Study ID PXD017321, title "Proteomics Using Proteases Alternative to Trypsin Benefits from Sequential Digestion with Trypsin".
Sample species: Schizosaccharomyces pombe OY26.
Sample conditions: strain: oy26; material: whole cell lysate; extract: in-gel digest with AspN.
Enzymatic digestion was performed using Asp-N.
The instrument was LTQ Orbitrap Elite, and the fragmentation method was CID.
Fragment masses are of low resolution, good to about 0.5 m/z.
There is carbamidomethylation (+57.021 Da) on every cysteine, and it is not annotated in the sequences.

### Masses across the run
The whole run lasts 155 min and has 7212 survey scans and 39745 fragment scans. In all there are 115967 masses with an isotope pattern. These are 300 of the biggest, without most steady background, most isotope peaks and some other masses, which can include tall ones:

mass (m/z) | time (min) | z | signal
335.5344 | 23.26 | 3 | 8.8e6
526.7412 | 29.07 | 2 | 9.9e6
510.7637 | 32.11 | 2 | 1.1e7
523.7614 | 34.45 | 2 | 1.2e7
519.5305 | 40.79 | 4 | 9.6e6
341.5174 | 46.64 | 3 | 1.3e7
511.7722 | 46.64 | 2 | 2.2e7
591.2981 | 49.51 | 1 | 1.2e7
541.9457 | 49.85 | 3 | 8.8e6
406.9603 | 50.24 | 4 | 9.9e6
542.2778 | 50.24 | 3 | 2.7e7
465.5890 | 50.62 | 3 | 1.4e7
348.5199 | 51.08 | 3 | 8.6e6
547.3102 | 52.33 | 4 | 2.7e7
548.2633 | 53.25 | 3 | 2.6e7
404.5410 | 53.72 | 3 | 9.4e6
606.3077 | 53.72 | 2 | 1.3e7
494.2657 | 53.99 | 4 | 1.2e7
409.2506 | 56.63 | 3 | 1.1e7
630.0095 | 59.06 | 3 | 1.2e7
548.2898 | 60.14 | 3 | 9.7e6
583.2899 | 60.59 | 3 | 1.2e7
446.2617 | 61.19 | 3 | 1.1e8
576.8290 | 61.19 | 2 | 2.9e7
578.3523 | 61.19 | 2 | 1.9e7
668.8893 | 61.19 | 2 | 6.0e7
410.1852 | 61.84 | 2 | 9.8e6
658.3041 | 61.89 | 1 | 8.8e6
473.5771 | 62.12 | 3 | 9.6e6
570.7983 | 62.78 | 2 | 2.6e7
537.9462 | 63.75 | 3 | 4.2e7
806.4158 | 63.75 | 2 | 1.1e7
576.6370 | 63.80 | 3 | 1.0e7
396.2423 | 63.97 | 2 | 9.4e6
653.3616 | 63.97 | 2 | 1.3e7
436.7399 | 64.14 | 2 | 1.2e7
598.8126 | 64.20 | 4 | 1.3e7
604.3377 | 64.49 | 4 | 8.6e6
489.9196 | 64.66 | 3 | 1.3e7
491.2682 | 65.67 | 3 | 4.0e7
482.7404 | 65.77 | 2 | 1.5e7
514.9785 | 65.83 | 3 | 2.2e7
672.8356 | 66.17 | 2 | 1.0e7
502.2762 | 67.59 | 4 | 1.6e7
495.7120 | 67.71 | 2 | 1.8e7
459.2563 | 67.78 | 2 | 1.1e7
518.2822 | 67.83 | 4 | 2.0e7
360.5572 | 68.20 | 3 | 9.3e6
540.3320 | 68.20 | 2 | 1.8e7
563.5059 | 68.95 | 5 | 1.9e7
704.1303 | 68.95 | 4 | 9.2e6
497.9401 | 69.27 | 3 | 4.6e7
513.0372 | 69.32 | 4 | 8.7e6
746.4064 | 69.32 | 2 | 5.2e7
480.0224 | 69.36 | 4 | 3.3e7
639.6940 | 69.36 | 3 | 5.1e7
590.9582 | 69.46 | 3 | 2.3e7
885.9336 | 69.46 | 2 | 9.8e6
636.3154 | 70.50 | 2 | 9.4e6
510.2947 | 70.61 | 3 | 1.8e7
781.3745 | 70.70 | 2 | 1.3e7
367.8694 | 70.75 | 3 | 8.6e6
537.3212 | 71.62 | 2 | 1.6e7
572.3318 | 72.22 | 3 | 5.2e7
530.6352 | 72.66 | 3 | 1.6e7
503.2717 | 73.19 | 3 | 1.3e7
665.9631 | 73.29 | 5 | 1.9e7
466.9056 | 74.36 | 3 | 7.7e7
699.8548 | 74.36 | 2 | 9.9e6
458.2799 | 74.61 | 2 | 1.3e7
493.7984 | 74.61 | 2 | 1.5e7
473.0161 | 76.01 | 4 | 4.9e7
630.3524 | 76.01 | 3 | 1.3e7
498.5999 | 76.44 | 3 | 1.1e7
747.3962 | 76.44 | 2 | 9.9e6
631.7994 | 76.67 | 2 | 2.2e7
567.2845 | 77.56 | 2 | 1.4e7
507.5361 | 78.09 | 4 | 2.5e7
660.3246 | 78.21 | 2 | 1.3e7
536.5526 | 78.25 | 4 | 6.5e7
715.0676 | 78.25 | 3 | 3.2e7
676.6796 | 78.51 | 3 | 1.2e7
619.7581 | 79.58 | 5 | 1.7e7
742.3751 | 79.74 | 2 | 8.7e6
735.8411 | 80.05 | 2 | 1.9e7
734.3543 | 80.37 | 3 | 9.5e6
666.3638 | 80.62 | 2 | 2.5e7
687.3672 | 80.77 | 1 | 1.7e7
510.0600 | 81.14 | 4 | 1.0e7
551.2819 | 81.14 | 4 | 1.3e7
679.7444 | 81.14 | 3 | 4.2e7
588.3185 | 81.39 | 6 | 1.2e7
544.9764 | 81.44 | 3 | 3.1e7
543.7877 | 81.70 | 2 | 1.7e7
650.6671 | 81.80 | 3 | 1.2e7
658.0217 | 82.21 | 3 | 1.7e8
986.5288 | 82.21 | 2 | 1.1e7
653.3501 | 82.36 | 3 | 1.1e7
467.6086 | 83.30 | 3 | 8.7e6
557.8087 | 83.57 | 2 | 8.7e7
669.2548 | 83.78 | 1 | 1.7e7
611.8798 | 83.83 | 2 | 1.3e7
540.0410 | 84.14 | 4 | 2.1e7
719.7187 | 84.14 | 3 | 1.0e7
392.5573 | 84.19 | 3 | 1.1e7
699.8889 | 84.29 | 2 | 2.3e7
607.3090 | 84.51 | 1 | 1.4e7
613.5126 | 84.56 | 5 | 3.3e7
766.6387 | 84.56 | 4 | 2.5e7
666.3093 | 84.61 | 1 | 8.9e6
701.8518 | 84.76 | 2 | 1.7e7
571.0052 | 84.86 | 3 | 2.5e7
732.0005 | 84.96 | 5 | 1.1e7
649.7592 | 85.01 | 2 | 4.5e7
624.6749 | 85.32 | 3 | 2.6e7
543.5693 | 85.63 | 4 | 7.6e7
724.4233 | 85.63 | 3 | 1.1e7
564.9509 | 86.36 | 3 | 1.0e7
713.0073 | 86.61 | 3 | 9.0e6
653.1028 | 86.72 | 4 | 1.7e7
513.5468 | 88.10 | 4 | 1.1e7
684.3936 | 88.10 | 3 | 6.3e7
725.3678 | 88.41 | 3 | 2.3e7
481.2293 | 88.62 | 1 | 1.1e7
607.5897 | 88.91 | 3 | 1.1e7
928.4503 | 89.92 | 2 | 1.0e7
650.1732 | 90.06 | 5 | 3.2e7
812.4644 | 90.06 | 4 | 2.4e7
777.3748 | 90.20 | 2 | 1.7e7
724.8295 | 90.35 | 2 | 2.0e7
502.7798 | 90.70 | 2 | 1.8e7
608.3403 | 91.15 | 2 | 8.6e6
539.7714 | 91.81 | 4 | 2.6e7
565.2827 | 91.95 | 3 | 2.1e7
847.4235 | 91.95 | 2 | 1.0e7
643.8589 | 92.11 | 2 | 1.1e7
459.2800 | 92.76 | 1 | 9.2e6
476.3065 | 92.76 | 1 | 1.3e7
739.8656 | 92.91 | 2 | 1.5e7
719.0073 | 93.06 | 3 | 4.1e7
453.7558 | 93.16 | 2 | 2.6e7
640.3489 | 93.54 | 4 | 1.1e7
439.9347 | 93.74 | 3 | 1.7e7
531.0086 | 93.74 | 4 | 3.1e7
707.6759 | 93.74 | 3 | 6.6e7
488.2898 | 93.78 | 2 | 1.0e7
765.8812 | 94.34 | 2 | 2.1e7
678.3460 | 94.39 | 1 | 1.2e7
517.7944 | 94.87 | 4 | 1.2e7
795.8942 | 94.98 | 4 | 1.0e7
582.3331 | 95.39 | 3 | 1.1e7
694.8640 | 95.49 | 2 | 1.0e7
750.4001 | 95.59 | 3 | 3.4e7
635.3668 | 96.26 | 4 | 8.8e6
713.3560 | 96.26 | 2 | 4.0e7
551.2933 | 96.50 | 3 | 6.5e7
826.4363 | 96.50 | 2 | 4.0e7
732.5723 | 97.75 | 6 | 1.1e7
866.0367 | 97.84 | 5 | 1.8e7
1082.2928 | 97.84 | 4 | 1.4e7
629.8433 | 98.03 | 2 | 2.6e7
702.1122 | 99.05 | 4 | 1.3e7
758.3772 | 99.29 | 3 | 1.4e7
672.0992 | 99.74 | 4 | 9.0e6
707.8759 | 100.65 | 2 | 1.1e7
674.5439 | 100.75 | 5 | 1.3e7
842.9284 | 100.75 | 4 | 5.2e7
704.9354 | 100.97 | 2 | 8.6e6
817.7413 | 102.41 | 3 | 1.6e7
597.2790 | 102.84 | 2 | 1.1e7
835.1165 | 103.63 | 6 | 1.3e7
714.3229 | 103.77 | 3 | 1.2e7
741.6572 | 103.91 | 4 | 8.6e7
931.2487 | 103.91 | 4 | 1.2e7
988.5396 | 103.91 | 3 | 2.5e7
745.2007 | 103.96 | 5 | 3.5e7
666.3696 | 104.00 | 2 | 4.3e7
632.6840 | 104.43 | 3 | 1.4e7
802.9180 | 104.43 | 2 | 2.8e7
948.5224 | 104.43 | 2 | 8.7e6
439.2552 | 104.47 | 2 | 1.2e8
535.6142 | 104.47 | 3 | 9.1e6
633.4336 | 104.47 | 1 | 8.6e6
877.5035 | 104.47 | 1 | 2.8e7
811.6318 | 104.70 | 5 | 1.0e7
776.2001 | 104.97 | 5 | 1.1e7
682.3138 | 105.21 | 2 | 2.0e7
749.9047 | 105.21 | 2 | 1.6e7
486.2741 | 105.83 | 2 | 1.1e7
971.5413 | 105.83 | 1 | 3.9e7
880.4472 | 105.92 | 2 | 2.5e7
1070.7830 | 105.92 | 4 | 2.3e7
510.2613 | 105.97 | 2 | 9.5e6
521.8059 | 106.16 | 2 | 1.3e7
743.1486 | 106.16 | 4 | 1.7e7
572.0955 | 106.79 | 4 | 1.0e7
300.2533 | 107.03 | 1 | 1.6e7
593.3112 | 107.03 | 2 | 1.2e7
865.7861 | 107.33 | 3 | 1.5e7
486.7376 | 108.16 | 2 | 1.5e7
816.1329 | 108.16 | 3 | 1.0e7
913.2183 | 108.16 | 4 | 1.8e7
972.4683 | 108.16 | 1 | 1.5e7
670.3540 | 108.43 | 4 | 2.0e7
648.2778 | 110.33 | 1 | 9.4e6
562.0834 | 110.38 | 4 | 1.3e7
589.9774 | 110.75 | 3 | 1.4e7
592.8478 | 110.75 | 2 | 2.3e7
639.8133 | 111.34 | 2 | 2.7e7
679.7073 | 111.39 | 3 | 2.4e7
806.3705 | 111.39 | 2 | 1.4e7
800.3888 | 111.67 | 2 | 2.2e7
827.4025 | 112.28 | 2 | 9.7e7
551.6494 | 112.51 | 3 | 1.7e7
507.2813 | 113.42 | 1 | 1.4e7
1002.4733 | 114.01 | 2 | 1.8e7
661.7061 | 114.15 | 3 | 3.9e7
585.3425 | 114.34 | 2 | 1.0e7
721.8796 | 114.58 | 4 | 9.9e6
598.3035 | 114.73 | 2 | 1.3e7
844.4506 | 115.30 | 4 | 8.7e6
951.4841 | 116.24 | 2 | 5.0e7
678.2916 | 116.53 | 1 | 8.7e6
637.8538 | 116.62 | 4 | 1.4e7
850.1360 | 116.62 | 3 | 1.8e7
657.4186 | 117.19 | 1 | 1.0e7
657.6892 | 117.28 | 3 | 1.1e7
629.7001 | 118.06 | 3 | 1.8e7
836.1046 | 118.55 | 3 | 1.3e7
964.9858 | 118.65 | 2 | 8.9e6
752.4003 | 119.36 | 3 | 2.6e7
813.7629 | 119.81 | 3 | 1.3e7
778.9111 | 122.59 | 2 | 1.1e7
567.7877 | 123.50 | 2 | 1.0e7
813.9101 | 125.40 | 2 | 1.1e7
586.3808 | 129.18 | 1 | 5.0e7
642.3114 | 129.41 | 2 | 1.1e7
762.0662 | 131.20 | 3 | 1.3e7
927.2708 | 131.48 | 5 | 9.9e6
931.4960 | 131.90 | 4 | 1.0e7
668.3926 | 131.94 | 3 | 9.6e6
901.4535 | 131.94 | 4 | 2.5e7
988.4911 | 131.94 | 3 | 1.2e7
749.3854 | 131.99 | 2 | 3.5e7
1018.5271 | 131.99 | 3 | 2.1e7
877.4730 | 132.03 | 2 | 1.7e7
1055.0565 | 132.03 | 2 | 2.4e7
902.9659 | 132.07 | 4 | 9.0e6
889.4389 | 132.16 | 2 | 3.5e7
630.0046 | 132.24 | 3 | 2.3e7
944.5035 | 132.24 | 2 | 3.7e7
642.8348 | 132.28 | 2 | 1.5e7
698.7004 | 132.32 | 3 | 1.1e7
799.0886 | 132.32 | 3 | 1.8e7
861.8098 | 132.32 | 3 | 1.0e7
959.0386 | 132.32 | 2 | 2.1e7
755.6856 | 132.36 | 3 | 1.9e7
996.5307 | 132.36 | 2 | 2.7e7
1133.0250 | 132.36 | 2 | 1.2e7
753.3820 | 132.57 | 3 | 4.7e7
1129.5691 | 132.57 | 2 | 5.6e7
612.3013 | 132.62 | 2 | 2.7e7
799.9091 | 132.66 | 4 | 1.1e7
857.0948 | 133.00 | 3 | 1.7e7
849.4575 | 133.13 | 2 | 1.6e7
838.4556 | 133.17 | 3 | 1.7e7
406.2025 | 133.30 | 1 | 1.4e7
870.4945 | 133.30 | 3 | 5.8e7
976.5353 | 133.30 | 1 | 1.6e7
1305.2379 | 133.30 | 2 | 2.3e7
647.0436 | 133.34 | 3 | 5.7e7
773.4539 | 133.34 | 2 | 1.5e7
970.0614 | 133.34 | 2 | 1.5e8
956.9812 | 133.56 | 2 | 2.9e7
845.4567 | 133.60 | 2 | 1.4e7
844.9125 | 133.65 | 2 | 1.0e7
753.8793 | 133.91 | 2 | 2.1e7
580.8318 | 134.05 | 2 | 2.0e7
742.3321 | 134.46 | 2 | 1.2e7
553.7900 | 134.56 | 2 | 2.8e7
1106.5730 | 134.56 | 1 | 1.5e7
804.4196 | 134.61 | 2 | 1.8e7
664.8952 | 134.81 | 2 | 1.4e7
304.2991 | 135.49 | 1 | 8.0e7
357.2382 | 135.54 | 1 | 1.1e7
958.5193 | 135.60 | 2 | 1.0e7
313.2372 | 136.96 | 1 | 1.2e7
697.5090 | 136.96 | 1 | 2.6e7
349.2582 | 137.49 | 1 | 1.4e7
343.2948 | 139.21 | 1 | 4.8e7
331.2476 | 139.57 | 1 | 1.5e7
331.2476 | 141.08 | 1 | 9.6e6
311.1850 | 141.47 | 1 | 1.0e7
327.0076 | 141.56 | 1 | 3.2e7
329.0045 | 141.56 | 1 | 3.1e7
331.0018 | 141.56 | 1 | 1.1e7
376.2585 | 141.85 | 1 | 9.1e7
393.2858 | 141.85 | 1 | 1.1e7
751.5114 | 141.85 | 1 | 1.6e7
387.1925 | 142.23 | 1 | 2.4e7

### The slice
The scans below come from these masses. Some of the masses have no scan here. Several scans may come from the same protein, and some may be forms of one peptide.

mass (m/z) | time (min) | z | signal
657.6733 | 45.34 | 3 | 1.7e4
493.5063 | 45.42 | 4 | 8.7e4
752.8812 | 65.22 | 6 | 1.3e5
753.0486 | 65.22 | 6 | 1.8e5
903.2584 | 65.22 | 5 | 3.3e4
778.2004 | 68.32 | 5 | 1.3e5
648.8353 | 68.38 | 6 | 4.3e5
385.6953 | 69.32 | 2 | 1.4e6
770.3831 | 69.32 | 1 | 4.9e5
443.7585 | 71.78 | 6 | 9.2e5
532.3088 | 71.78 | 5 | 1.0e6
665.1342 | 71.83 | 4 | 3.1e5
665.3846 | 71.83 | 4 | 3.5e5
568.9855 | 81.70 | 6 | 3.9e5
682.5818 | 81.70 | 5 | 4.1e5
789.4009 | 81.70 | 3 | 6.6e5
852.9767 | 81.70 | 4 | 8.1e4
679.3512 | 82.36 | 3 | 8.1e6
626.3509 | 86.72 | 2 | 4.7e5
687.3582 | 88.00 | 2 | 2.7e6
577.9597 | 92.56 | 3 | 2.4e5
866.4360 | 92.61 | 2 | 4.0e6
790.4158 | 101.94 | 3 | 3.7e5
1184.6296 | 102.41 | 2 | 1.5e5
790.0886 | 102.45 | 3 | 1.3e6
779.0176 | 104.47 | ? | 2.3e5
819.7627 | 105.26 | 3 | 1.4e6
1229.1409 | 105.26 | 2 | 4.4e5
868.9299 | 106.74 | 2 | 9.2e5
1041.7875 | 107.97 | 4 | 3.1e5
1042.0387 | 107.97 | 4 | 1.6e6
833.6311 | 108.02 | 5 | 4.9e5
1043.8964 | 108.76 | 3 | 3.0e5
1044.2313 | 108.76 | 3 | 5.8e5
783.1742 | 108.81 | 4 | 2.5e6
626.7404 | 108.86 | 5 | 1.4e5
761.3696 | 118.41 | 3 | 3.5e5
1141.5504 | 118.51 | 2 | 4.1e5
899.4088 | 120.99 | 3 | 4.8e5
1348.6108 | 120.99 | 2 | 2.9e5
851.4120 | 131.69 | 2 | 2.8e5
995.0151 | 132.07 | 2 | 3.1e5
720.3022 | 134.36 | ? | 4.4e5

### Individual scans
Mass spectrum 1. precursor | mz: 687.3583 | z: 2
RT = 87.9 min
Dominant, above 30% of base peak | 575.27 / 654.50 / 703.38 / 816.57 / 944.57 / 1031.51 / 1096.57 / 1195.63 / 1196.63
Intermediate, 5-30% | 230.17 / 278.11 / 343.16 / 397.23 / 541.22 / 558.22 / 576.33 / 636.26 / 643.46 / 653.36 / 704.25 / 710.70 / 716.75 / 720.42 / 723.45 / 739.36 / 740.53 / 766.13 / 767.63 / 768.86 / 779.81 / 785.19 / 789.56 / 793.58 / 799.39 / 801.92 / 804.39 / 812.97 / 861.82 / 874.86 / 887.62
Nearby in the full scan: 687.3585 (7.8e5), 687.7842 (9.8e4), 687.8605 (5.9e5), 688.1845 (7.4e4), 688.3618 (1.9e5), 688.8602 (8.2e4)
Proposed sequence: DNLSGALKPSLVC - 99%
Ions assigned:
b12	1195.63
y5	575.27
y6	703.38
y7	816.57
y10	1031.51
b12 iso1	1196.63
b11	1096.57
y9	944.57
b8	799.39
b6	558.22
b6-NH3	541.22
y8	887.62
y2	278.11
b7-H2O	653.36
y5 iso1	576.33
y6 iso1	704.25
b3	343.16
b2	230.17

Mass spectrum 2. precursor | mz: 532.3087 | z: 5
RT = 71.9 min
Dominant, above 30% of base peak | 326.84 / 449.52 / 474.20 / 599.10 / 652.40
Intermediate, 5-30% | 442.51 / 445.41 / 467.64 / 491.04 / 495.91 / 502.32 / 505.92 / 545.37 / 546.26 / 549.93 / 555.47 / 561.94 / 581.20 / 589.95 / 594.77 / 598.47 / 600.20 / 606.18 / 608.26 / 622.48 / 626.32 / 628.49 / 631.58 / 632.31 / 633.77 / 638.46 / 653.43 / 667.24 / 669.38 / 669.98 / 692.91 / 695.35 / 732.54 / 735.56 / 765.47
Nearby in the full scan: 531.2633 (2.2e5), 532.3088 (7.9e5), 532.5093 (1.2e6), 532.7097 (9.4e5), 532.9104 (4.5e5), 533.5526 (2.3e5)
Proposed sequence: DLKKFETLNVSGKVPHVLPLKSHA - 99%
Ions assigned:
y6	652.40
y6²⁺	326.84
y6 iso1	653.43
y14²⁺	735.56
b5	632.31
b11²⁺	638.46
b9²⁺	545.37
y5	555.47
y7	765.47

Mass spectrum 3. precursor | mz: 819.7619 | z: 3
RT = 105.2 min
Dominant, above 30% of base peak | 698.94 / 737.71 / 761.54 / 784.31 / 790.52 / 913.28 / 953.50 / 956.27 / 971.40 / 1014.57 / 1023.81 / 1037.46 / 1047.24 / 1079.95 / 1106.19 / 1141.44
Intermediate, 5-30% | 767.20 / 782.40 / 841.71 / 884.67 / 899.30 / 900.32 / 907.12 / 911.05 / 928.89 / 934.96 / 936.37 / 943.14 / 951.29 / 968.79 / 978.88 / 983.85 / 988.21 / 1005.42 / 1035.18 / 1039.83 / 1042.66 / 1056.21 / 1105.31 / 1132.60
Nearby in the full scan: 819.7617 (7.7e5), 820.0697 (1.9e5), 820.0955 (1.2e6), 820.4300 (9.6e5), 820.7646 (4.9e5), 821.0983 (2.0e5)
Proposed sequence: DAILAEEEVASTQPKQITSVVASA - 60% or something else - 40%
Ions assigned:
b22²⁺	1141.44
y21²⁺	1079.95
b20²⁺	1056.21

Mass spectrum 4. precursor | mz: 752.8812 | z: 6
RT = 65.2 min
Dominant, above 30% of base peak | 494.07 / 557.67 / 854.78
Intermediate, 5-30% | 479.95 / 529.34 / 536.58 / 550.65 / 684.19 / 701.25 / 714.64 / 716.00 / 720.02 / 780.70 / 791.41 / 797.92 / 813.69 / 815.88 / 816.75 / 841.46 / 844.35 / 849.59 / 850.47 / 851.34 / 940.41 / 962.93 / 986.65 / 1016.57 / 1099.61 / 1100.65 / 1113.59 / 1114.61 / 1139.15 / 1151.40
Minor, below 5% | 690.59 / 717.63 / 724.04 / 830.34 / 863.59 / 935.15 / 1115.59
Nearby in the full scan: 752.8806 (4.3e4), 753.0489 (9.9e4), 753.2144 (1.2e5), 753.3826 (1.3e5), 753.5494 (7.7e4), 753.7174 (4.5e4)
Proposed sequence: DAQHARVAHIPIEEKQEDSEKEGNIKEAFVPPKFDQPER - 90%
Ions assigned:
y9²⁺	557.67
b9²⁺	494.07
b10²⁺	550.65
b8	849.59
y4	529.34
y17²⁺ or b9	986.65
y9	1113.59
y6	791.41
b10	1099.61
y9 iso1	1114.61
b13²⁺	720.02
y12²⁺	716.00
y8	1016.57
b10 iso1	1100.65

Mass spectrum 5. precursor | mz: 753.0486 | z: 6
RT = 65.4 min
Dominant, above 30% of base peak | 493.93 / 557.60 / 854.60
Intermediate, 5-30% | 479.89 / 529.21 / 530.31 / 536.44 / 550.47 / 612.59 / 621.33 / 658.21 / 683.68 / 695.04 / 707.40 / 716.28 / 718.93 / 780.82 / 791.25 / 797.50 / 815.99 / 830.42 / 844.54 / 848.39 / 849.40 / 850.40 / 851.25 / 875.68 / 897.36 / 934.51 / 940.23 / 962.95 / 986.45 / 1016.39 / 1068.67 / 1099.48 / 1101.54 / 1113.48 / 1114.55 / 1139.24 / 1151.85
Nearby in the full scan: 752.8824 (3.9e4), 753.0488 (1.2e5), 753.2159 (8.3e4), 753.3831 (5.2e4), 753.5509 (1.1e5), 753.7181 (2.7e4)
Proposed sequence: DAQHARVAHIPIEEKQEDSEKEGNIKEAFVPPKFDQPER as its M+1 isotope - 85% or something else - 15%
Ions assigned:
y9²⁺	557.60
b9²⁺	493.93
b10²⁺	550.47
b8	849.40
y9	1113.48
y4	529.21
y6	791.25
b10	1099.48
y21³⁺	815.99
b9	986.45
y12²⁺	716.28
y8	1016.39
y9 iso1	1114.55
y4 iso1	530.31
y14²⁺	844.54

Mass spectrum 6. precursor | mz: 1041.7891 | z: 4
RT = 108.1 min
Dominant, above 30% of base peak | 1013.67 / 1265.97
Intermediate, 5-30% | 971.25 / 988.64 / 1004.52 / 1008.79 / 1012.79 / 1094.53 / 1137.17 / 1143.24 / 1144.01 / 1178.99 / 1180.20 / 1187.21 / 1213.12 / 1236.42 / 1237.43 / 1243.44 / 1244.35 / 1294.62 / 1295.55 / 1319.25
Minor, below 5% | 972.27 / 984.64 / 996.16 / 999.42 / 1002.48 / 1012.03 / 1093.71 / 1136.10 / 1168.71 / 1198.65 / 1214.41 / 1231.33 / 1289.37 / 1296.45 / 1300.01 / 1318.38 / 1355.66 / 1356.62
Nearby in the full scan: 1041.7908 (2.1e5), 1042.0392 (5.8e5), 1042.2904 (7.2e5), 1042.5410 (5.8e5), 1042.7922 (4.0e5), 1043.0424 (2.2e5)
Proposed sequence: DPASSATKQNIPSRLIISPQFALGSVLEYENQRRAFC - 90%
Ions assigned:
y34³⁺	1294.62
y19²⁺	1143.24
y30³⁺	1178.99
y18²⁺	1094.53

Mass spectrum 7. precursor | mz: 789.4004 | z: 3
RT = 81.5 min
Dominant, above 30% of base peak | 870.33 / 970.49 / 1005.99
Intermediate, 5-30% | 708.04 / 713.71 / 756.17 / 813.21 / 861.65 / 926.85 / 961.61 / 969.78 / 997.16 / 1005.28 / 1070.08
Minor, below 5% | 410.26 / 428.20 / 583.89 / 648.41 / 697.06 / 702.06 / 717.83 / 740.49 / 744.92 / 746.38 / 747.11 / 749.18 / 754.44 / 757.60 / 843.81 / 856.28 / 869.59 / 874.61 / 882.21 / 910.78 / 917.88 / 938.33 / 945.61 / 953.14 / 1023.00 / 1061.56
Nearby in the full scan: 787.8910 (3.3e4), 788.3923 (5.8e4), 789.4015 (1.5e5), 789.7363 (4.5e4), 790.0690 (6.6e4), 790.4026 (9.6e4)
Proposed sequence: (ac)-SVKASINNSQEAVSRIAFRCS - 90%
Ions assigned:
y18²⁺	1005.99
y15²⁺	870.33
y16²⁺	926.85
y19³⁺	713.71
y17²⁺	969.78
y14²⁺	813.21
y13²⁺	756.17
b4-H2O	410.26
b4	428.20
y10²⁺	583.89
y11²⁺	648.41

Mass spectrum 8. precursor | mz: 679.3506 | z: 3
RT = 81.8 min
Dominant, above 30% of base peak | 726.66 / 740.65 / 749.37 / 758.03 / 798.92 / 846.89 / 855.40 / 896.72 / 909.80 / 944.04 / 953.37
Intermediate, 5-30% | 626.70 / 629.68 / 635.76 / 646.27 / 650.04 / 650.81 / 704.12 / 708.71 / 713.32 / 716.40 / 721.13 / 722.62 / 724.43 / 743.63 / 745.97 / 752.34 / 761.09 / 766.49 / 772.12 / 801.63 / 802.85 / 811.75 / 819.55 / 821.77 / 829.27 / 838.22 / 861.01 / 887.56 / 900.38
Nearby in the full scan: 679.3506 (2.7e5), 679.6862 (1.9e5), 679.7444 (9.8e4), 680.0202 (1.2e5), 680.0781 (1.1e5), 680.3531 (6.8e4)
Proposed sequence: DEVATLLKEKNSSVSSESL - 99%
Ions assigned:
y17²⁺	896.72
b17²⁺	909.80
y16²⁺	846.89
b14²⁺	758.03
b18²⁺	953.37
b15²⁺	801.63
y15²⁺	811.75
y14²⁺	761.09
b7-H2O	724.43

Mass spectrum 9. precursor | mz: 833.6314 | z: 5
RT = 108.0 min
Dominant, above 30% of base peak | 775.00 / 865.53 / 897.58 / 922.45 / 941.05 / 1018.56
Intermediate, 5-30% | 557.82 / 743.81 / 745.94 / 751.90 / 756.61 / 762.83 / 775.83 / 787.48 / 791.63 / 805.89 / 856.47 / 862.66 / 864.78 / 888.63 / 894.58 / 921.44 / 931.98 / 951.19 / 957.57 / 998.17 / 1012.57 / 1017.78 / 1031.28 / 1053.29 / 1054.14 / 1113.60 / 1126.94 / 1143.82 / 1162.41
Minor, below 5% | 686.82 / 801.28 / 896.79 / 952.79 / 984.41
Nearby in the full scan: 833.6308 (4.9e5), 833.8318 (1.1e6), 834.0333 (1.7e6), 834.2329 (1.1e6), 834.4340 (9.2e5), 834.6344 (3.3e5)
Proposed sequence: DPASSATKQNIPSRLIISPQFALGSVLEYENQRRAFC - 90%
Ions assigned:
b22³⁺ or b15-H2O²⁺	775.00
b20²⁺	1053.29
y15²⁺	921.44
b22²⁺	1162.41
y20³⁺	791.63
b11	1113.60
b21²⁺	1126.94
y10²⁺	686.82

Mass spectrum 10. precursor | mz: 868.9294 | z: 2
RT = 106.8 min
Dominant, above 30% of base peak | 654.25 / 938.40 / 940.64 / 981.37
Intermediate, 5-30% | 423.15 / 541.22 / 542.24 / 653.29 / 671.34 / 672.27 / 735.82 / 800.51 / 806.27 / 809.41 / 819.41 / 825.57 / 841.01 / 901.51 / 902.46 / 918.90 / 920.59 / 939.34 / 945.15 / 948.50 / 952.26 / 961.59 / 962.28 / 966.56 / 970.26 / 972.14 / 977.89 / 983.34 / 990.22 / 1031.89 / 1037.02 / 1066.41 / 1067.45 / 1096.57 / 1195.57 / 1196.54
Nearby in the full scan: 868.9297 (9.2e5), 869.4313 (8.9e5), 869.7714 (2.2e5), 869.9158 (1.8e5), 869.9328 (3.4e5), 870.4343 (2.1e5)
Against scan 1, this peptide measures about 363.14 Da heavier. Shared peaks include scan 1's b11 and b12. Shifted by that mass: scan 1's y5 to 938.40 (y8 here), y6 to 1066.41 (y9 here).
Proposed sequence: DNLSGALKPSLVCDFT - 99%
Ions assigned:
y8	938.40
y12²⁺ or b7-NH3	654.25
y8 iso1	939.34
b12	1195.57
y9	1066.41
b7	671.34
y4	542.24
b12 iso1	1196.54
b6-NH3	541.22
y9 iso1	1067.45
b11	1096.57
b7-H2O	653.29
b10	983.34

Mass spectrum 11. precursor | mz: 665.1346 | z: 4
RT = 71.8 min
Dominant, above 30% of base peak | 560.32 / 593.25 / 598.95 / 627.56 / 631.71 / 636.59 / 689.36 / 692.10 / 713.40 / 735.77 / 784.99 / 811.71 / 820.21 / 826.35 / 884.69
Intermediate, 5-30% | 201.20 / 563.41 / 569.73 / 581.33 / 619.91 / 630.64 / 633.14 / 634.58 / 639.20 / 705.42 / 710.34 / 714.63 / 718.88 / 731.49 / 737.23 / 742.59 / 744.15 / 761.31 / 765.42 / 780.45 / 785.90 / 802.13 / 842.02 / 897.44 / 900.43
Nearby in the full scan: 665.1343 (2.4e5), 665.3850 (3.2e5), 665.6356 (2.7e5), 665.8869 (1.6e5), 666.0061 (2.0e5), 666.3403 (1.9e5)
Proposed sequence: DLKKFETLNVSGKVPHVLPLKSHA - 90%
Ions assigned:
y14²⁺	735.77
b16³⁺	598.95
b15-H2O²⁺	820.21
y15²⁺	784.99
b17³⁺	631.71
y13²⁺	692.10
b6	761.31
a2	201.20
y7	765.42
b14²⁺	780.45
y16²⁺	842.02
y18³⁺	633.14
b16²⁺	897.44

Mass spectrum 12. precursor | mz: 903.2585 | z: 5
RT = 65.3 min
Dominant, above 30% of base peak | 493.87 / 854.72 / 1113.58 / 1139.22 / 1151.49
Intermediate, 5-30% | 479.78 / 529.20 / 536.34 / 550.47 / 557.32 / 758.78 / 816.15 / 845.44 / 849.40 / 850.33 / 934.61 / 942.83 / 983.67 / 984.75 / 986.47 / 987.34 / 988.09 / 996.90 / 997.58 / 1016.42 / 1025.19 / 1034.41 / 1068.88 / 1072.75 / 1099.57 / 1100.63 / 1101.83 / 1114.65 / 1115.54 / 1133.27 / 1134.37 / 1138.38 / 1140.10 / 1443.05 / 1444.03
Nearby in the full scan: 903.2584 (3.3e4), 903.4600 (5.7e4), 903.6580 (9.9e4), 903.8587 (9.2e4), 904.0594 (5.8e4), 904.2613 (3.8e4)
The same neutral mass as scan 4, in a different charge state and at about the same time. Shared peaks include that scan's b8, b9²⁺, b10, b10²⁺, y4, y8, y9 and y9²⁺.
Proposed sequence: DAQHARVAHIPIEEKQEDSEKEGNIKEAFVPPKFDQPER - 90%
Ions assigned:
b9²⁺	493.87
y9	1113.58
b10	1099.57
y9 iso1	1114.65
b10²⁺	550.47
b10 iso1	1100.63
b8	849.40
y8	1016.42
y4	529.20
y9²⁺	557.32
b9	986.47
b9 iso1	987.34
y37³⁺	1443.05
b18²⁺	1034.41

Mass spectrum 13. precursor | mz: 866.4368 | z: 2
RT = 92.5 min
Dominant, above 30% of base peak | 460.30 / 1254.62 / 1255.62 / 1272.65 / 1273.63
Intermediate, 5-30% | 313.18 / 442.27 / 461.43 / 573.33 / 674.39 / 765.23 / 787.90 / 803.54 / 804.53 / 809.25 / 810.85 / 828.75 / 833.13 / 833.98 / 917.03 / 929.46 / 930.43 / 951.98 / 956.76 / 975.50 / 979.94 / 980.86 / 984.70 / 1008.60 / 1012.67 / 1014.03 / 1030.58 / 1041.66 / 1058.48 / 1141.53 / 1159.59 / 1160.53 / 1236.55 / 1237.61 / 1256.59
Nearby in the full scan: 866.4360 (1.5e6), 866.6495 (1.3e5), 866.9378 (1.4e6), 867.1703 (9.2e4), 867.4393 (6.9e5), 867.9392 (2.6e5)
Proposed sequence: DTTAALENIETLPSKE - 99%
Ions assigned:
y4	460.30
y11	1272.65
b12-H2O	1254.62
y11 iso1	1273.63
b12-H2O iso1	1255.62
y10 or b11	1159.59
b6 or y5	573.33
y4 iso1	461.43
y7	803.54
y6	674.39
y9	1030.58
b9	929.46
y15²⁺	809.25
b10	1058.48
b9 iso1	930.43
y7 iso1	804.53

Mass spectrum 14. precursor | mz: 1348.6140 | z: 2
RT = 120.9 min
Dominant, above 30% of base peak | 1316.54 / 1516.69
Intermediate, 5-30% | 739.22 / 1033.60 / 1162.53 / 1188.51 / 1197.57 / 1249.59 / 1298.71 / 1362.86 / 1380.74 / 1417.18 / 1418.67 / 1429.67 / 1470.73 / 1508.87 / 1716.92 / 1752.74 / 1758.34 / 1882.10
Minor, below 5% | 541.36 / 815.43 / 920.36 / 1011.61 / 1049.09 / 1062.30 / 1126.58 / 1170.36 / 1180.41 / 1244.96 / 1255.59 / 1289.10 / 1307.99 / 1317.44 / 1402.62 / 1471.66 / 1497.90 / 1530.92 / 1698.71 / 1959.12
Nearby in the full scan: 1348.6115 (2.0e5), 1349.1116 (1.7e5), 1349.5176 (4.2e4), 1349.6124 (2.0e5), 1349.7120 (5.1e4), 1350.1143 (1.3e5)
Proposed sequence: DAATSEYLESLSIKPFEYSGSDDAT - 90%
Ions assigned:
y12	1316.54
y14	1516.69
b13-H2O	1362.86
y11	1188.51
y16	1716.92
b13	1380.74
b11-H2O	1162.53
b12-H2O	1249.59
y13	1429.67
y12-H2O	1298.71
b14	1508.87
b16	1752.74
b17	1882.10
y8	815.43
y18	1959.12
y16-H2O	1698.71
b24²⁺	1289.10
b11	1180.41
y23²⁺	1255.59
y12 iso1	1317.44

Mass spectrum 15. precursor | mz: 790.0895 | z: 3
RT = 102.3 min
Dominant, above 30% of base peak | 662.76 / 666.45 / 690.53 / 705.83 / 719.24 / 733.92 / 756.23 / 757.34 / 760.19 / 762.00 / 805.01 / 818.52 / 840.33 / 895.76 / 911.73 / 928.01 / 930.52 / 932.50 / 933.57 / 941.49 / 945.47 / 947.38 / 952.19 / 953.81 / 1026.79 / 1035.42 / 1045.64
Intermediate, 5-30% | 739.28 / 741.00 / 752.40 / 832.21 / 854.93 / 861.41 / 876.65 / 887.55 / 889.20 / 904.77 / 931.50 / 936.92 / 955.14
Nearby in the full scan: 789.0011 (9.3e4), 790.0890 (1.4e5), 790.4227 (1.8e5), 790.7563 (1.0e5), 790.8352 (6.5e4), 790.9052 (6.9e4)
Proposed sequence: DALYVVHPNNSILNGALTESLK - 90%
Ions assigned:
y19²⁺	1035.42
y9	932.50
y18²⁺	953.81
y10	1045.64
b18²⁺	947.38
y8	818.52
b13²⁺	719.24
y9 iso1	933.57
y6	690.53
y16²⁺	854.93
b17-H2O²⁺	887.55

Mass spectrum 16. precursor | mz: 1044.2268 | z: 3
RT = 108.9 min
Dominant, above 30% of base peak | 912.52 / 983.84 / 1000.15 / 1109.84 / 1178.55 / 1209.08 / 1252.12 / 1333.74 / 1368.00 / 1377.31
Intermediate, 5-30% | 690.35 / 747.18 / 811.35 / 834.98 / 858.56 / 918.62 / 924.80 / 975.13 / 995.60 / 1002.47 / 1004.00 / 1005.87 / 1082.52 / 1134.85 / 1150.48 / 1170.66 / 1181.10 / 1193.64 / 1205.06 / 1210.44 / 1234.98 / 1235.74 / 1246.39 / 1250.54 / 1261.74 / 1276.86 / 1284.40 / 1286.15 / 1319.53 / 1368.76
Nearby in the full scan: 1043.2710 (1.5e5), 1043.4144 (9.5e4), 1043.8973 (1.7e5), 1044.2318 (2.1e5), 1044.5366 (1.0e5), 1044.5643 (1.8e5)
Proposed sequence: DTLETASLAHRLALKLN(deam)TGVLHFYSPVY - 70% or DTLETASLAHR(cit)LALKLNTGVLHFYSPVY - 10% or something else - 20%
Too few site-determining ions to place the modification firmly.
Ions assigned (best match):
b25²⁺	1377.31
b24²⁺	1333.74
b23²⁺	1252.12
b22²⁺	1178.55
b27³⁺	983.84
y7	912.52
b21²⁺	1109.84
b25³⁺	918.62
b19²⁺	1004.00
b13²⁺ or a7	690.35
y23²⁺	1286.15
b14²⁺	747.18

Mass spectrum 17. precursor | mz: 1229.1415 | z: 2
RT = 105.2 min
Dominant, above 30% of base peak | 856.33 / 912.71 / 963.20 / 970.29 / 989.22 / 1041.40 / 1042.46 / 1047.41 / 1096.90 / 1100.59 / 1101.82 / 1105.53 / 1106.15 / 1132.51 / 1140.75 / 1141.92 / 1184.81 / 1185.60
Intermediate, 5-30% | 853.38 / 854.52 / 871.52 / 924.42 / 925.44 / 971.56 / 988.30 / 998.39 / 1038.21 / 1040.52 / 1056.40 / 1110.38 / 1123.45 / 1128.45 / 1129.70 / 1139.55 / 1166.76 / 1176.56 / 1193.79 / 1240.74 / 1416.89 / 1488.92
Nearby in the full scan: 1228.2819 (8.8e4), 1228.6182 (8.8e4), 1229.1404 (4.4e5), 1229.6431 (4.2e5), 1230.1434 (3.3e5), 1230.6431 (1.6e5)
Proposed sequence: DAILAEEEVASTQPKQITSVVASA - 99%
Ions assigned:
b10	1041.40
y11	1100.59
b21²⁺	1105.53
b9	970.29
b10 iso1	1042.46
b8-H2O	853.38
b11	1128.45
b11-H2O	1110.38
b8-H2O iso1	854.52

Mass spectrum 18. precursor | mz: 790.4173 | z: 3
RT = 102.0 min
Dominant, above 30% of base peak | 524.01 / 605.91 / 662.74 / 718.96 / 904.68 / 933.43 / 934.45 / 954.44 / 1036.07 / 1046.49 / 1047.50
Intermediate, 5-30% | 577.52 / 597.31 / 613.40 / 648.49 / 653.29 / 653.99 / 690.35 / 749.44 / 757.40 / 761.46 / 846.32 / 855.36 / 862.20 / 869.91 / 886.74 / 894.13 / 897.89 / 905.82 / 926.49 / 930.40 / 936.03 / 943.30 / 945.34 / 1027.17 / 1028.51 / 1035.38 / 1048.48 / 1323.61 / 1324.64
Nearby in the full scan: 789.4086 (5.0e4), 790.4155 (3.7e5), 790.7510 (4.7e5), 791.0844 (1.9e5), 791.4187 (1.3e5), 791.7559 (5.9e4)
Compared with scan 15, this peptide measures about 0.98 Da heavier. Shared peaks include scan 15's b13²⁺, y6, y16²⁺ and y19²⁺.
Proposed sequence: DALYVVHPNNSILN(deam)GALTESLK - 90%
Ions assigned:
y9	933.43
y10	1046.49
y18²⁺	954.44
y10 iso1	1047.50
y9 iso1	934.45
b13²⁺	718.96
y17²⁺	904.68
y10²⁺	524.01
b12²⁺	662.74
b11²⁺	605.91
y10-H2O	1028.51
y19²⁺	1035.38
b12	1323.61
y7	761.46
y6	690.35
b12 iso1	1324.64
b12-H2O²⁺	653.29
y16²⁺	855.36

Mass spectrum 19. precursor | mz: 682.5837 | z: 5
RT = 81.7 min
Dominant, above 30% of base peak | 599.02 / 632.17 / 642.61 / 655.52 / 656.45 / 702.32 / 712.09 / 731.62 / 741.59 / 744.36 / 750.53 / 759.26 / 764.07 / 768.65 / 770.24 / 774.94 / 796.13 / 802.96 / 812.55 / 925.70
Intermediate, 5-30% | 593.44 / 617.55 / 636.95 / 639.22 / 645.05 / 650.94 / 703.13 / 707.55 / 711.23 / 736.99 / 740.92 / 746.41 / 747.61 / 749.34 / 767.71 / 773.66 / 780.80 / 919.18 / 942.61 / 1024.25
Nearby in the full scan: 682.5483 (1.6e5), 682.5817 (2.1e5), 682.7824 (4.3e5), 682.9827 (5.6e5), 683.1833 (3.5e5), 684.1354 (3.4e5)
Proposed sequence: DLKKFETLNVSGKVPHVLPLKSHADPFAHIA - 90%
Ions assigned:
y17²⁺	925.70
b5	632.17
y7	770.24
y20³⁺	712.09
y17³⁺	617.55

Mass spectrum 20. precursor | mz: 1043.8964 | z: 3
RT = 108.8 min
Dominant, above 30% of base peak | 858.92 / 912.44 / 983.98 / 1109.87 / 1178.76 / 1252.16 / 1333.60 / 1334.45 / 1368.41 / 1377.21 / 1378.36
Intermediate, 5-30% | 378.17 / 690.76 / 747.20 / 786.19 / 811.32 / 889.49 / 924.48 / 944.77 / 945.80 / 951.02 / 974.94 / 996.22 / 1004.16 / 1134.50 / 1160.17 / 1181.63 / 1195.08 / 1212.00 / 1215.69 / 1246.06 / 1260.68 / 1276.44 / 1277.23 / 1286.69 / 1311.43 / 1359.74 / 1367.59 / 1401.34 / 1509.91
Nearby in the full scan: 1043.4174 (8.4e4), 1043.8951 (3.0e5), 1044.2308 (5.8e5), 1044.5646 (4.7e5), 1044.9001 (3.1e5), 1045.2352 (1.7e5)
Proposed sequence: DTLETASLAHRLALKLNTGVLHFYSPVY - 90%
Ions assigned:
b25²⁺	1377.21
y7	912.44
b27³⁺	983.98
b24²⁺	1333.60
b23²⁺	1252.16
b21²⁺	1109.87
b13²⁺	690.76
b15²⁺	811.32
b24³⁺	889.49
b18²⁺	974.94
y10	1181.63
b14²⁺	747.20
b17²⁺	924.48
y13	1509.91
y3	378.17

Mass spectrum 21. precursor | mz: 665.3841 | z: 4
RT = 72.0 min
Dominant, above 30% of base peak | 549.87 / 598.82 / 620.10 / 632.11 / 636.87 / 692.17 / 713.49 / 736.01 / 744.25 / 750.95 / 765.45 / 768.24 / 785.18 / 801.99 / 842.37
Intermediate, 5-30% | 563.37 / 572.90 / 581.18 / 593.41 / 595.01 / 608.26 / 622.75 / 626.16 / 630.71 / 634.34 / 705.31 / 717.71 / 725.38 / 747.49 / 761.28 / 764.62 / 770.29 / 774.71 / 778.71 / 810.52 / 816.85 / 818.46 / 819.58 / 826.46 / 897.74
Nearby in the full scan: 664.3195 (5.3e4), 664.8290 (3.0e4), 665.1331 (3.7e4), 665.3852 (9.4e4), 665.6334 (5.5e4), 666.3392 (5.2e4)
Proposed sequence: DLKKFETLNVSGKVPHVLPLKSHA as its M+1 isotope - 98%
Ions assigned:
y13²⁺	692.17
y7	765.45
y15²⁺	785.18
y16²⁺	842.37
b10²⁺	595.01
y6-H2O	634.34
y7-H2O	747.49
b16²⁺	897.74
b6	761.28

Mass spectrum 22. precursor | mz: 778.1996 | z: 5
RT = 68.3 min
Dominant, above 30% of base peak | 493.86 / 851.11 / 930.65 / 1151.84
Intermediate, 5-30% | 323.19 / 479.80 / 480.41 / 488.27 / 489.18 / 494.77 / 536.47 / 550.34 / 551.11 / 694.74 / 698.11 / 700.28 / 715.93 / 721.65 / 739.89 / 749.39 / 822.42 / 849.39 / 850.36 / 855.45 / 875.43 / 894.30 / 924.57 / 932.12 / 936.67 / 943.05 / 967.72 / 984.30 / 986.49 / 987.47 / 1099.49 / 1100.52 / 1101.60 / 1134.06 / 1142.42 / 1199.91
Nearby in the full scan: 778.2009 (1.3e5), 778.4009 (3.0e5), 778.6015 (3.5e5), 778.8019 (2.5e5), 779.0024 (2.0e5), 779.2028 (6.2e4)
Relative to scan 4, the neutral mass is about 625.28 Da lighter. The peaks in common include scan 4's b8, b9²⁺, b10 and b10²⁺. Shifted by that mass: that scan's y9 to 488.27 (y4 here).
Proposed sequence: DAQHARVAHIPIEEKQEDSEKEGNIKEAFVPPKF - 60% or something else - 40%
Ions assigned:
y20-H2O²⁺	1151.84
b9²⁺	493.86
b10²⁺	550.34
b8	849.39
y4	488.27
b10	1099.49
b10 iso1	1100.52
y4 iso1	489.18
b8 iso1	850.36
b9	986.49
b20²⁺	1142.42

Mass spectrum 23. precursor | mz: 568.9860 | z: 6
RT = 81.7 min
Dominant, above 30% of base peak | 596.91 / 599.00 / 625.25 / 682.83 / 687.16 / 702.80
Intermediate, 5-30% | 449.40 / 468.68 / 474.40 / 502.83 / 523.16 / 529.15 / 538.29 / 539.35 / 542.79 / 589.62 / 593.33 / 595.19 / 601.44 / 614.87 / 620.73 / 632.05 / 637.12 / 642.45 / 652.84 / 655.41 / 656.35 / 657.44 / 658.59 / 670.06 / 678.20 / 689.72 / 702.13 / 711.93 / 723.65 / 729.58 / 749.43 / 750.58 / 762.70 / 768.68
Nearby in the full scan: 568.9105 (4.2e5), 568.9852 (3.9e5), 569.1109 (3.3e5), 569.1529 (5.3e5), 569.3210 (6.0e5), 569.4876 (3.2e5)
Proposed sequence: DLKKFETLNVSGKVPHVLPLKSHADPFAHIA - 60% or something else - 40%
Ions assigned:
b16³⁺	599.00
y6	655.41

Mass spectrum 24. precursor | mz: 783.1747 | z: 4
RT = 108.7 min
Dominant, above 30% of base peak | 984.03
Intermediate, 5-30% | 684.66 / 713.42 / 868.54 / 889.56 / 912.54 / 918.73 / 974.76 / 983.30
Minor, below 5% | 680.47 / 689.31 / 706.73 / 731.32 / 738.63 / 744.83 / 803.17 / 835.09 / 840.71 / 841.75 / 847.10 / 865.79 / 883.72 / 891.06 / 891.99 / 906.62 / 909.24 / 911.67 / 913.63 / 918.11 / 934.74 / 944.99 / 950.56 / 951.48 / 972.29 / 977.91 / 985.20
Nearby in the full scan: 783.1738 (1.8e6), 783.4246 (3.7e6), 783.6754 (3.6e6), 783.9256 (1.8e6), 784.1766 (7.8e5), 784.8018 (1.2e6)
Proposed sequence: DTLETASLAHRLALKLNTGVLHFYSPVY - 90%
Ions assigned:
b27³⁺	984.03
y7	912.54
y7 iso1	913.63

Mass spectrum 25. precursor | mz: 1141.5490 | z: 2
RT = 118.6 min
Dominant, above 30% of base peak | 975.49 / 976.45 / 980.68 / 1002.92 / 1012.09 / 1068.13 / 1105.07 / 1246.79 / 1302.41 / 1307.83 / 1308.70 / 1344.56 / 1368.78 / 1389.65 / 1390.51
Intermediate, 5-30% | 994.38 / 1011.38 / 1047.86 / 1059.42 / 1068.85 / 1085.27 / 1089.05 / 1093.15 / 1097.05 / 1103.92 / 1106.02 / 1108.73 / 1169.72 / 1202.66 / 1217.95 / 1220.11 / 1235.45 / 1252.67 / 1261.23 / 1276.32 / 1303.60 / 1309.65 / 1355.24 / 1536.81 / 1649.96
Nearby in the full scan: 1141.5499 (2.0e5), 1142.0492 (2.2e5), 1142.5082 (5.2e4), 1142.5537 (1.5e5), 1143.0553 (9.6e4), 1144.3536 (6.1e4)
Proposed sequence: DTGFVILFSGNRPGDSSEAALE - 90%
Ions assigned:
b12	1307.83
b21²⁺	1068.13
y10	975.49
y13	1302.41
y10 iso1	976.45
y14 iso1	1390.51
b9	980.68
y14	1389.65
y13 iso1	1303.60
y15	1536.81
y16	1649.96

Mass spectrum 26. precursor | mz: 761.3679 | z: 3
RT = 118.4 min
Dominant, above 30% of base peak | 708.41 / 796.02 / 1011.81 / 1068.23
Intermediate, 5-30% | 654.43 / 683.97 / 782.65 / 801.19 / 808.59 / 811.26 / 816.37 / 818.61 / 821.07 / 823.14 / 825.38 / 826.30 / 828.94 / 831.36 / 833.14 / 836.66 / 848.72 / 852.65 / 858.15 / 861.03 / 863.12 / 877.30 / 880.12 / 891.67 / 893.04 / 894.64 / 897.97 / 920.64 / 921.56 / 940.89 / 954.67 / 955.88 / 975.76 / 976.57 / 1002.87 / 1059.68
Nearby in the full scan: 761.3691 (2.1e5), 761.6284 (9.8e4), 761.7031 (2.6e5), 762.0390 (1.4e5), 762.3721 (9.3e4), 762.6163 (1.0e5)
Proposed sequence: DTGFVILFSGNRPGDSSEAALE - 90%
Ions assigned:
b21²⁺	1068.23
b20²⁺	1011.81
b12²⁺	654.43
y16²⁺	825.38

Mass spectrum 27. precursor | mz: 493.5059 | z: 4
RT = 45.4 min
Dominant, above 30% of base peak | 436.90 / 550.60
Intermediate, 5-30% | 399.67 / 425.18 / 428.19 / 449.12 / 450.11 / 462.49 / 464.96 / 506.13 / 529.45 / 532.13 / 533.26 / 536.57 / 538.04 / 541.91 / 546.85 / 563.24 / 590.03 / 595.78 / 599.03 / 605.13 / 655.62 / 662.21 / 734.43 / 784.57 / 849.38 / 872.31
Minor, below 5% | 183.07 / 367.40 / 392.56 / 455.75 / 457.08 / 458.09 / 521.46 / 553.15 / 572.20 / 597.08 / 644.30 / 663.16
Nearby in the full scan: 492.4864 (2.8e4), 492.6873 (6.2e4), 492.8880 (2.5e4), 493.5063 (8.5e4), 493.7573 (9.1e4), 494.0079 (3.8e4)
Relative to scan 12, the neutral mass is about 2541.26 Da lighter. The peaks in common include that scan's b8 and b10²⁺. Shifted by that mass, divided by the ion's charge: scan 12's y37³⁺ to 595.78 (y15³⁺ here).
Proposed sequence: DAQHARVAHIPIEEKQE - 99%
Ions assigned:
y7²⁺	436.90
b10²⁺	550.60
y5	662.21
y15³⁺	595.78
y4	533.26
y7	872.31
b8	849.38
b14²⁺	784.57
b8²⁺	425.18
b5-NH3	506.13
y5 iso1	663.16
y5-H2O	644.30

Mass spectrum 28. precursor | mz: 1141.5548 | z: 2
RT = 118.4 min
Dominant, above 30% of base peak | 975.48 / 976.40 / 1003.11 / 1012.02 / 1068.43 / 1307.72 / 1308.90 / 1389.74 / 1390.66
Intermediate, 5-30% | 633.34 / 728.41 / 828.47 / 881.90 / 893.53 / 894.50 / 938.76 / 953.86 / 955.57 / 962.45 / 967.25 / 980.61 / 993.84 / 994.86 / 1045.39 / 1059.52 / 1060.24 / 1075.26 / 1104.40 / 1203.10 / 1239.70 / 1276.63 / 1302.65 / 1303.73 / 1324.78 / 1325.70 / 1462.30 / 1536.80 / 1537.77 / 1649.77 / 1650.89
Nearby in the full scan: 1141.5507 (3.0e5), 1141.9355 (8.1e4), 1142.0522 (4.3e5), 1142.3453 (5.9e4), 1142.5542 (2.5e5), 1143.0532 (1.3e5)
The same precursor as scan 25 and at about the same time. Recurring here: that scan's b9, b12, y10, y13, y14, y15 and y16.
Proposed sequence: DTGFVILFSGNRPGDSSEAALE - 90%
Ions assigned:
b12 iso1	1308.90
b12	1307.72
y10	975.48
y10 iso1	976.40
y14	1389.74
y14 iso1	1390.66
y13	1302.65
y15	1536.80
y13 iso1	1303.73
y16	1649.77
y15 iso1	1537.77
b9-H2O	962.45
b8	893.53
y16 iso1	1650.89
b6	633.34
b9	980.61
b8 iso1	894.50
y17²⁺	881.90
y21-H2O²⁺	1075.26
b7-H2O	728.41

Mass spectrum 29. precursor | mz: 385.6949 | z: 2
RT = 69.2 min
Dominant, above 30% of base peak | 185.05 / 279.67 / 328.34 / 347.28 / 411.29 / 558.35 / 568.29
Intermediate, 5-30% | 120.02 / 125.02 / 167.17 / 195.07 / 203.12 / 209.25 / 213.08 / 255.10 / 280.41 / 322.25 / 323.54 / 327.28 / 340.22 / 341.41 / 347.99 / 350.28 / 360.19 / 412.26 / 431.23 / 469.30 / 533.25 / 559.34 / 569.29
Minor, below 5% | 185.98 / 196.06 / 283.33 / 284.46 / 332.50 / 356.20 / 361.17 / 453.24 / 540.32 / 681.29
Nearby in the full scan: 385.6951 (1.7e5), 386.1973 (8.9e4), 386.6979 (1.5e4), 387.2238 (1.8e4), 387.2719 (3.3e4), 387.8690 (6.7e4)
Proposed sequence: DPFAHIA - 99%
Ions assigned:
y5	558.35
y6²⁺	328.34
y4	411.29
a2	185.05
b5	568.29
y5²⁺	279.67
y5 iso1	559.34
b2	213.08
b6²⁺	341.41
b3	360.19
y3	340.22
y4 iso1	412.26
immonium F	120.02
b5 iso1	569.29
y2	203.12
y3-H2O	322.25
b4	431.23
b2-H2O	195.07
b6	681.29
b3 iso1	361.17

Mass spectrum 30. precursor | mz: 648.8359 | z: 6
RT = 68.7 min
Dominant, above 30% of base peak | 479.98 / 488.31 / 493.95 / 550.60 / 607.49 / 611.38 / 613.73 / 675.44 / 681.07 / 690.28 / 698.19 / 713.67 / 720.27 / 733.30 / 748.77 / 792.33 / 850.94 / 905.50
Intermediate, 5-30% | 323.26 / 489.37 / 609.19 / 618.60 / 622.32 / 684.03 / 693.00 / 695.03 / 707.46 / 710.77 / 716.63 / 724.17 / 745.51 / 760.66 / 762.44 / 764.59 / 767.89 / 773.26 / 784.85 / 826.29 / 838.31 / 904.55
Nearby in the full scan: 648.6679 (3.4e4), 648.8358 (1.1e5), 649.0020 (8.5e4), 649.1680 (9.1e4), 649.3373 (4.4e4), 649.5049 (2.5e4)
Proposed sequence: DAQHARVAHIPIEEKQEDSEKEGNIKEAFVPPKF as its M+1 isotope - 60% or something else - 40%
Ions assigned:
y4	488.31
b10²⁺	550.60
b9²⁺	493.95
b18³⁺	690.28
y4 iso1	489.37

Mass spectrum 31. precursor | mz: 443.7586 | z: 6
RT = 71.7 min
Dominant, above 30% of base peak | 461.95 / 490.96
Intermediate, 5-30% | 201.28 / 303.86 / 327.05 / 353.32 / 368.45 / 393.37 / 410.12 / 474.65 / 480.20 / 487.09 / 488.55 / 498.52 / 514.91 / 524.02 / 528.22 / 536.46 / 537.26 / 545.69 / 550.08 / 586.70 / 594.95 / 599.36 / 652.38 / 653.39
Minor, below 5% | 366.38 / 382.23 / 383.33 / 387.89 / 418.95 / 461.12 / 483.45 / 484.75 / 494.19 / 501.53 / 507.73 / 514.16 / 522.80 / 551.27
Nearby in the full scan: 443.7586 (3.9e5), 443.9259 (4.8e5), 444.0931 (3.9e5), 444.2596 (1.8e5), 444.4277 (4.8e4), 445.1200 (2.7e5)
The same neutral mass as scan 2, in a different charge state and at about the same time. The peaks in common include that scan's b9²⁺, y6 and y6²⁺.
Proposed sequence: DLKKFETLNVSGKVPHVLPLKSHA - 90%
Ions assigned:
y14³⁺	490.96
y13³⁺	461.95
b9²⁺	545.69
y6	652.38
y5-H2O	537.26
y10²⁺	550.08
y6²⁺	327.05
y15³⁺	524.02
b8²⁺	488.55
y6 iso1	653.39

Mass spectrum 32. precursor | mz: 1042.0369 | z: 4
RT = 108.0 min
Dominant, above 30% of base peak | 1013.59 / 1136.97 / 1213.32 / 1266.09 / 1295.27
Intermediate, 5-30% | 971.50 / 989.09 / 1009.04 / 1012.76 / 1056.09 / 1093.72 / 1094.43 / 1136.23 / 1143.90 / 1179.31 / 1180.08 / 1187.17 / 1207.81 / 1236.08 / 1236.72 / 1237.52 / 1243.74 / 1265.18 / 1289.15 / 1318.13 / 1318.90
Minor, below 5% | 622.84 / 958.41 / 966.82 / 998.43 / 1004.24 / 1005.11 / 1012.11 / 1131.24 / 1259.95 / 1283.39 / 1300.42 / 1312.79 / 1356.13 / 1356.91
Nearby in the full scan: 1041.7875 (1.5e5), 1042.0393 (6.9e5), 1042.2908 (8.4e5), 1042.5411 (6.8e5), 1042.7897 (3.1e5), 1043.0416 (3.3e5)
Proposed sequence: DPASSATKQNIPSRLIISPQFALGSVLEYEN(deam)QRRAFC - 35% or DPASSATKQNIPSRLIISPQFALGSVLEYENQ(deam)RRAFC - 30% or DPASSATKQNIPSRLIISPQ(deam)FALGSVLEYENQRRAFC - 5% or DPASSATKQNIPSRLIISPQFALGSVLEYENQRRAFC as its M+1 isotope - 5% or something else - 25%
Ions assigned (best match):
y31³⁺	1213.32
y29³⁺	1136.97
y33³⁺	1266.09
y20²⁺	1187.17
y30³⁺	1179.31
y19²⁺	1143.90
y21²⁺	1243.74
y32³⁺	1236.72
y27³⁺	1056.09
b19²⁺	989.09
y23²⁺	1356.91
y22²⁺	1300.42
y9²⁺	622.84

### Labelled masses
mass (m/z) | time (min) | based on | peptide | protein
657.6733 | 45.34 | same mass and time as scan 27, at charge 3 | DAQHARVAHIPIEEKQE | sir1
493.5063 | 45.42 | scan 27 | DAQHARVAHIPIEEKQE | sir1
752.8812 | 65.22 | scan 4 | DAQHARVAHIPIEEKQEDSEKEGNIKEAFVPPKFDQPER | sir1
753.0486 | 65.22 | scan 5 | DAQHARVAHIPIEEKQEDSEKEGNIKEAFVPPKFDQPER as its M+1 isotope | sir1
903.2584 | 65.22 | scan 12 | DAQHARVAHIPIEEKQEDSEKEGNIKEAFVPPKFDQPER | sir1
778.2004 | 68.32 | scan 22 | DAQHARVAHIPIEEKQEDSEKEGNIKEAFVPPKF (uncertain) | sir1, if the peptide is right
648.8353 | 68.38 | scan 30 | DAQHARVAHIPIEEKQEDSEKEGNIKEAFVPPKF as its M+1 isotope (uncertain) | sir1, if the peptide is right
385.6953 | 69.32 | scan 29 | DPFAHIA | sir1
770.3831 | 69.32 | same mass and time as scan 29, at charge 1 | DPFAHIA | sir1
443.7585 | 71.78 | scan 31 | DLKKFETLNVSGKVPHVLPLKSHA | sir1
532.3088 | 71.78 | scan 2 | DLKKFETLNVSGKVPHVLPLKSHA | sir1
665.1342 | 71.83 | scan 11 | DLKKFETLNVSGKVPHVLPLKSHA | sir1
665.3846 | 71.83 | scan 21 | DLKKFETLNVSGKVPHVLPLKSHA as its M+1 isotope | sir1
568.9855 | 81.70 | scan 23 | DLKKFETLNVSGKVPHVLPLKSHADPFAHIA (uncertain) | sir1, if the peptide is right
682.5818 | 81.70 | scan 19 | DLKKFETLNVSGKVPHVLPLKSHADPFAHIA | sir1
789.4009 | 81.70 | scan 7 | (ac)-SVKASINNSQEAVSRIAFRCS | sir1
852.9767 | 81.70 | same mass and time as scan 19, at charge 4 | DLKKFETLNVSGKVPHVLPLKSHADPFAHIA | sir1
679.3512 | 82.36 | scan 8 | DEVATLLKEKNSSVSSESL | sir1
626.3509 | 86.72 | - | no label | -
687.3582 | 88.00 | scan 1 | DNLSGALKPSLVC | sir1
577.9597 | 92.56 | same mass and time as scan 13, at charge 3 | DTTAALENIETLPSKE | sir1
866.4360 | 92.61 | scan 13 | DTTAALENIETLPSKE | sir1
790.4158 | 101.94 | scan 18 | DALYVVHPNNSILN(deam)GALTESLK | sir1
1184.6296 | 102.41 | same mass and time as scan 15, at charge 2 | DALYVVHPNNSILNGALTESLK | sir1
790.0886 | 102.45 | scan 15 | DALYVVHPNNSILNGALTESLK | sir1
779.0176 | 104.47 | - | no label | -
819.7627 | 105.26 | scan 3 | DAILAEEEVASTQPKQITSVVASA (uncertain) | sir1, if the peptide is right
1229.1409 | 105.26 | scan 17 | DAILAEEEVASTQPKQITSVVASA | sir1
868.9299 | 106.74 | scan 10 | DNLSGALKPSLVCDFT | sir1
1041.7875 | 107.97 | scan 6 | DPASSATKQNIPSRLIISPQFALGSVLEYENQRRAFC | sir1
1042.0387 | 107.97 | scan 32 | DPASSATKQNIPSRLIISPQFALGSVLEYEN(deam)QRRAFC (only a guess) | sir1, if the peptide is right
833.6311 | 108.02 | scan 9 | DPASSATKQNIPSRLIISPQFALGSVLEYENQRRAFC | sir1
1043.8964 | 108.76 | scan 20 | DTLETASLAHRLALKLNTGVLHFYSPVY | sir1
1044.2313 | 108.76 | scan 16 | DTLETASLAHRLALKLN(deam)TGVLHFYSPVY (uncertain) | sir1, if the peptide is right
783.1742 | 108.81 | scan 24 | DTLETASLAHRLALKLNTGVLHFYSPVY | sir1
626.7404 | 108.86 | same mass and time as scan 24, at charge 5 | DTLETASLAHRLALKLNTGVLHFYSPVY | sir1
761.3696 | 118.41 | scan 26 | DTGFVILFSGNRPGDSSEAALE | sir1
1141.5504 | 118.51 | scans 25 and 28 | DTGFVILFSGNRPGDSSEAALE | sir1
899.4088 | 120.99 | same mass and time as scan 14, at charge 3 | DAATSEYLESLSIKPFEYSGSDDAT | sir1
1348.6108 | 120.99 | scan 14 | DAATSEYLESLSIKPFEYSGSDDAT | sir1
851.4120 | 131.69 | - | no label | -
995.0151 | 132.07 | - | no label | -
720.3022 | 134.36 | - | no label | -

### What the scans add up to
- Scans 1, 2, 4, 5, 6, 7, 8, 9, 10, 11, 12, 13, 14, 15, 17, 18, 19, 20, 21, 24, 25, 26, 27, 28, 29 and 31: 16 peptides of Sulfite reductase [NADPH] subunit beta (sir1, Q1K9C2). These scans cover residues 2-99, 136-265, 369-384 and 419-474 of its 1473 residues. Scans 3, 16, 22, 23, 30 and 32 may belong here too.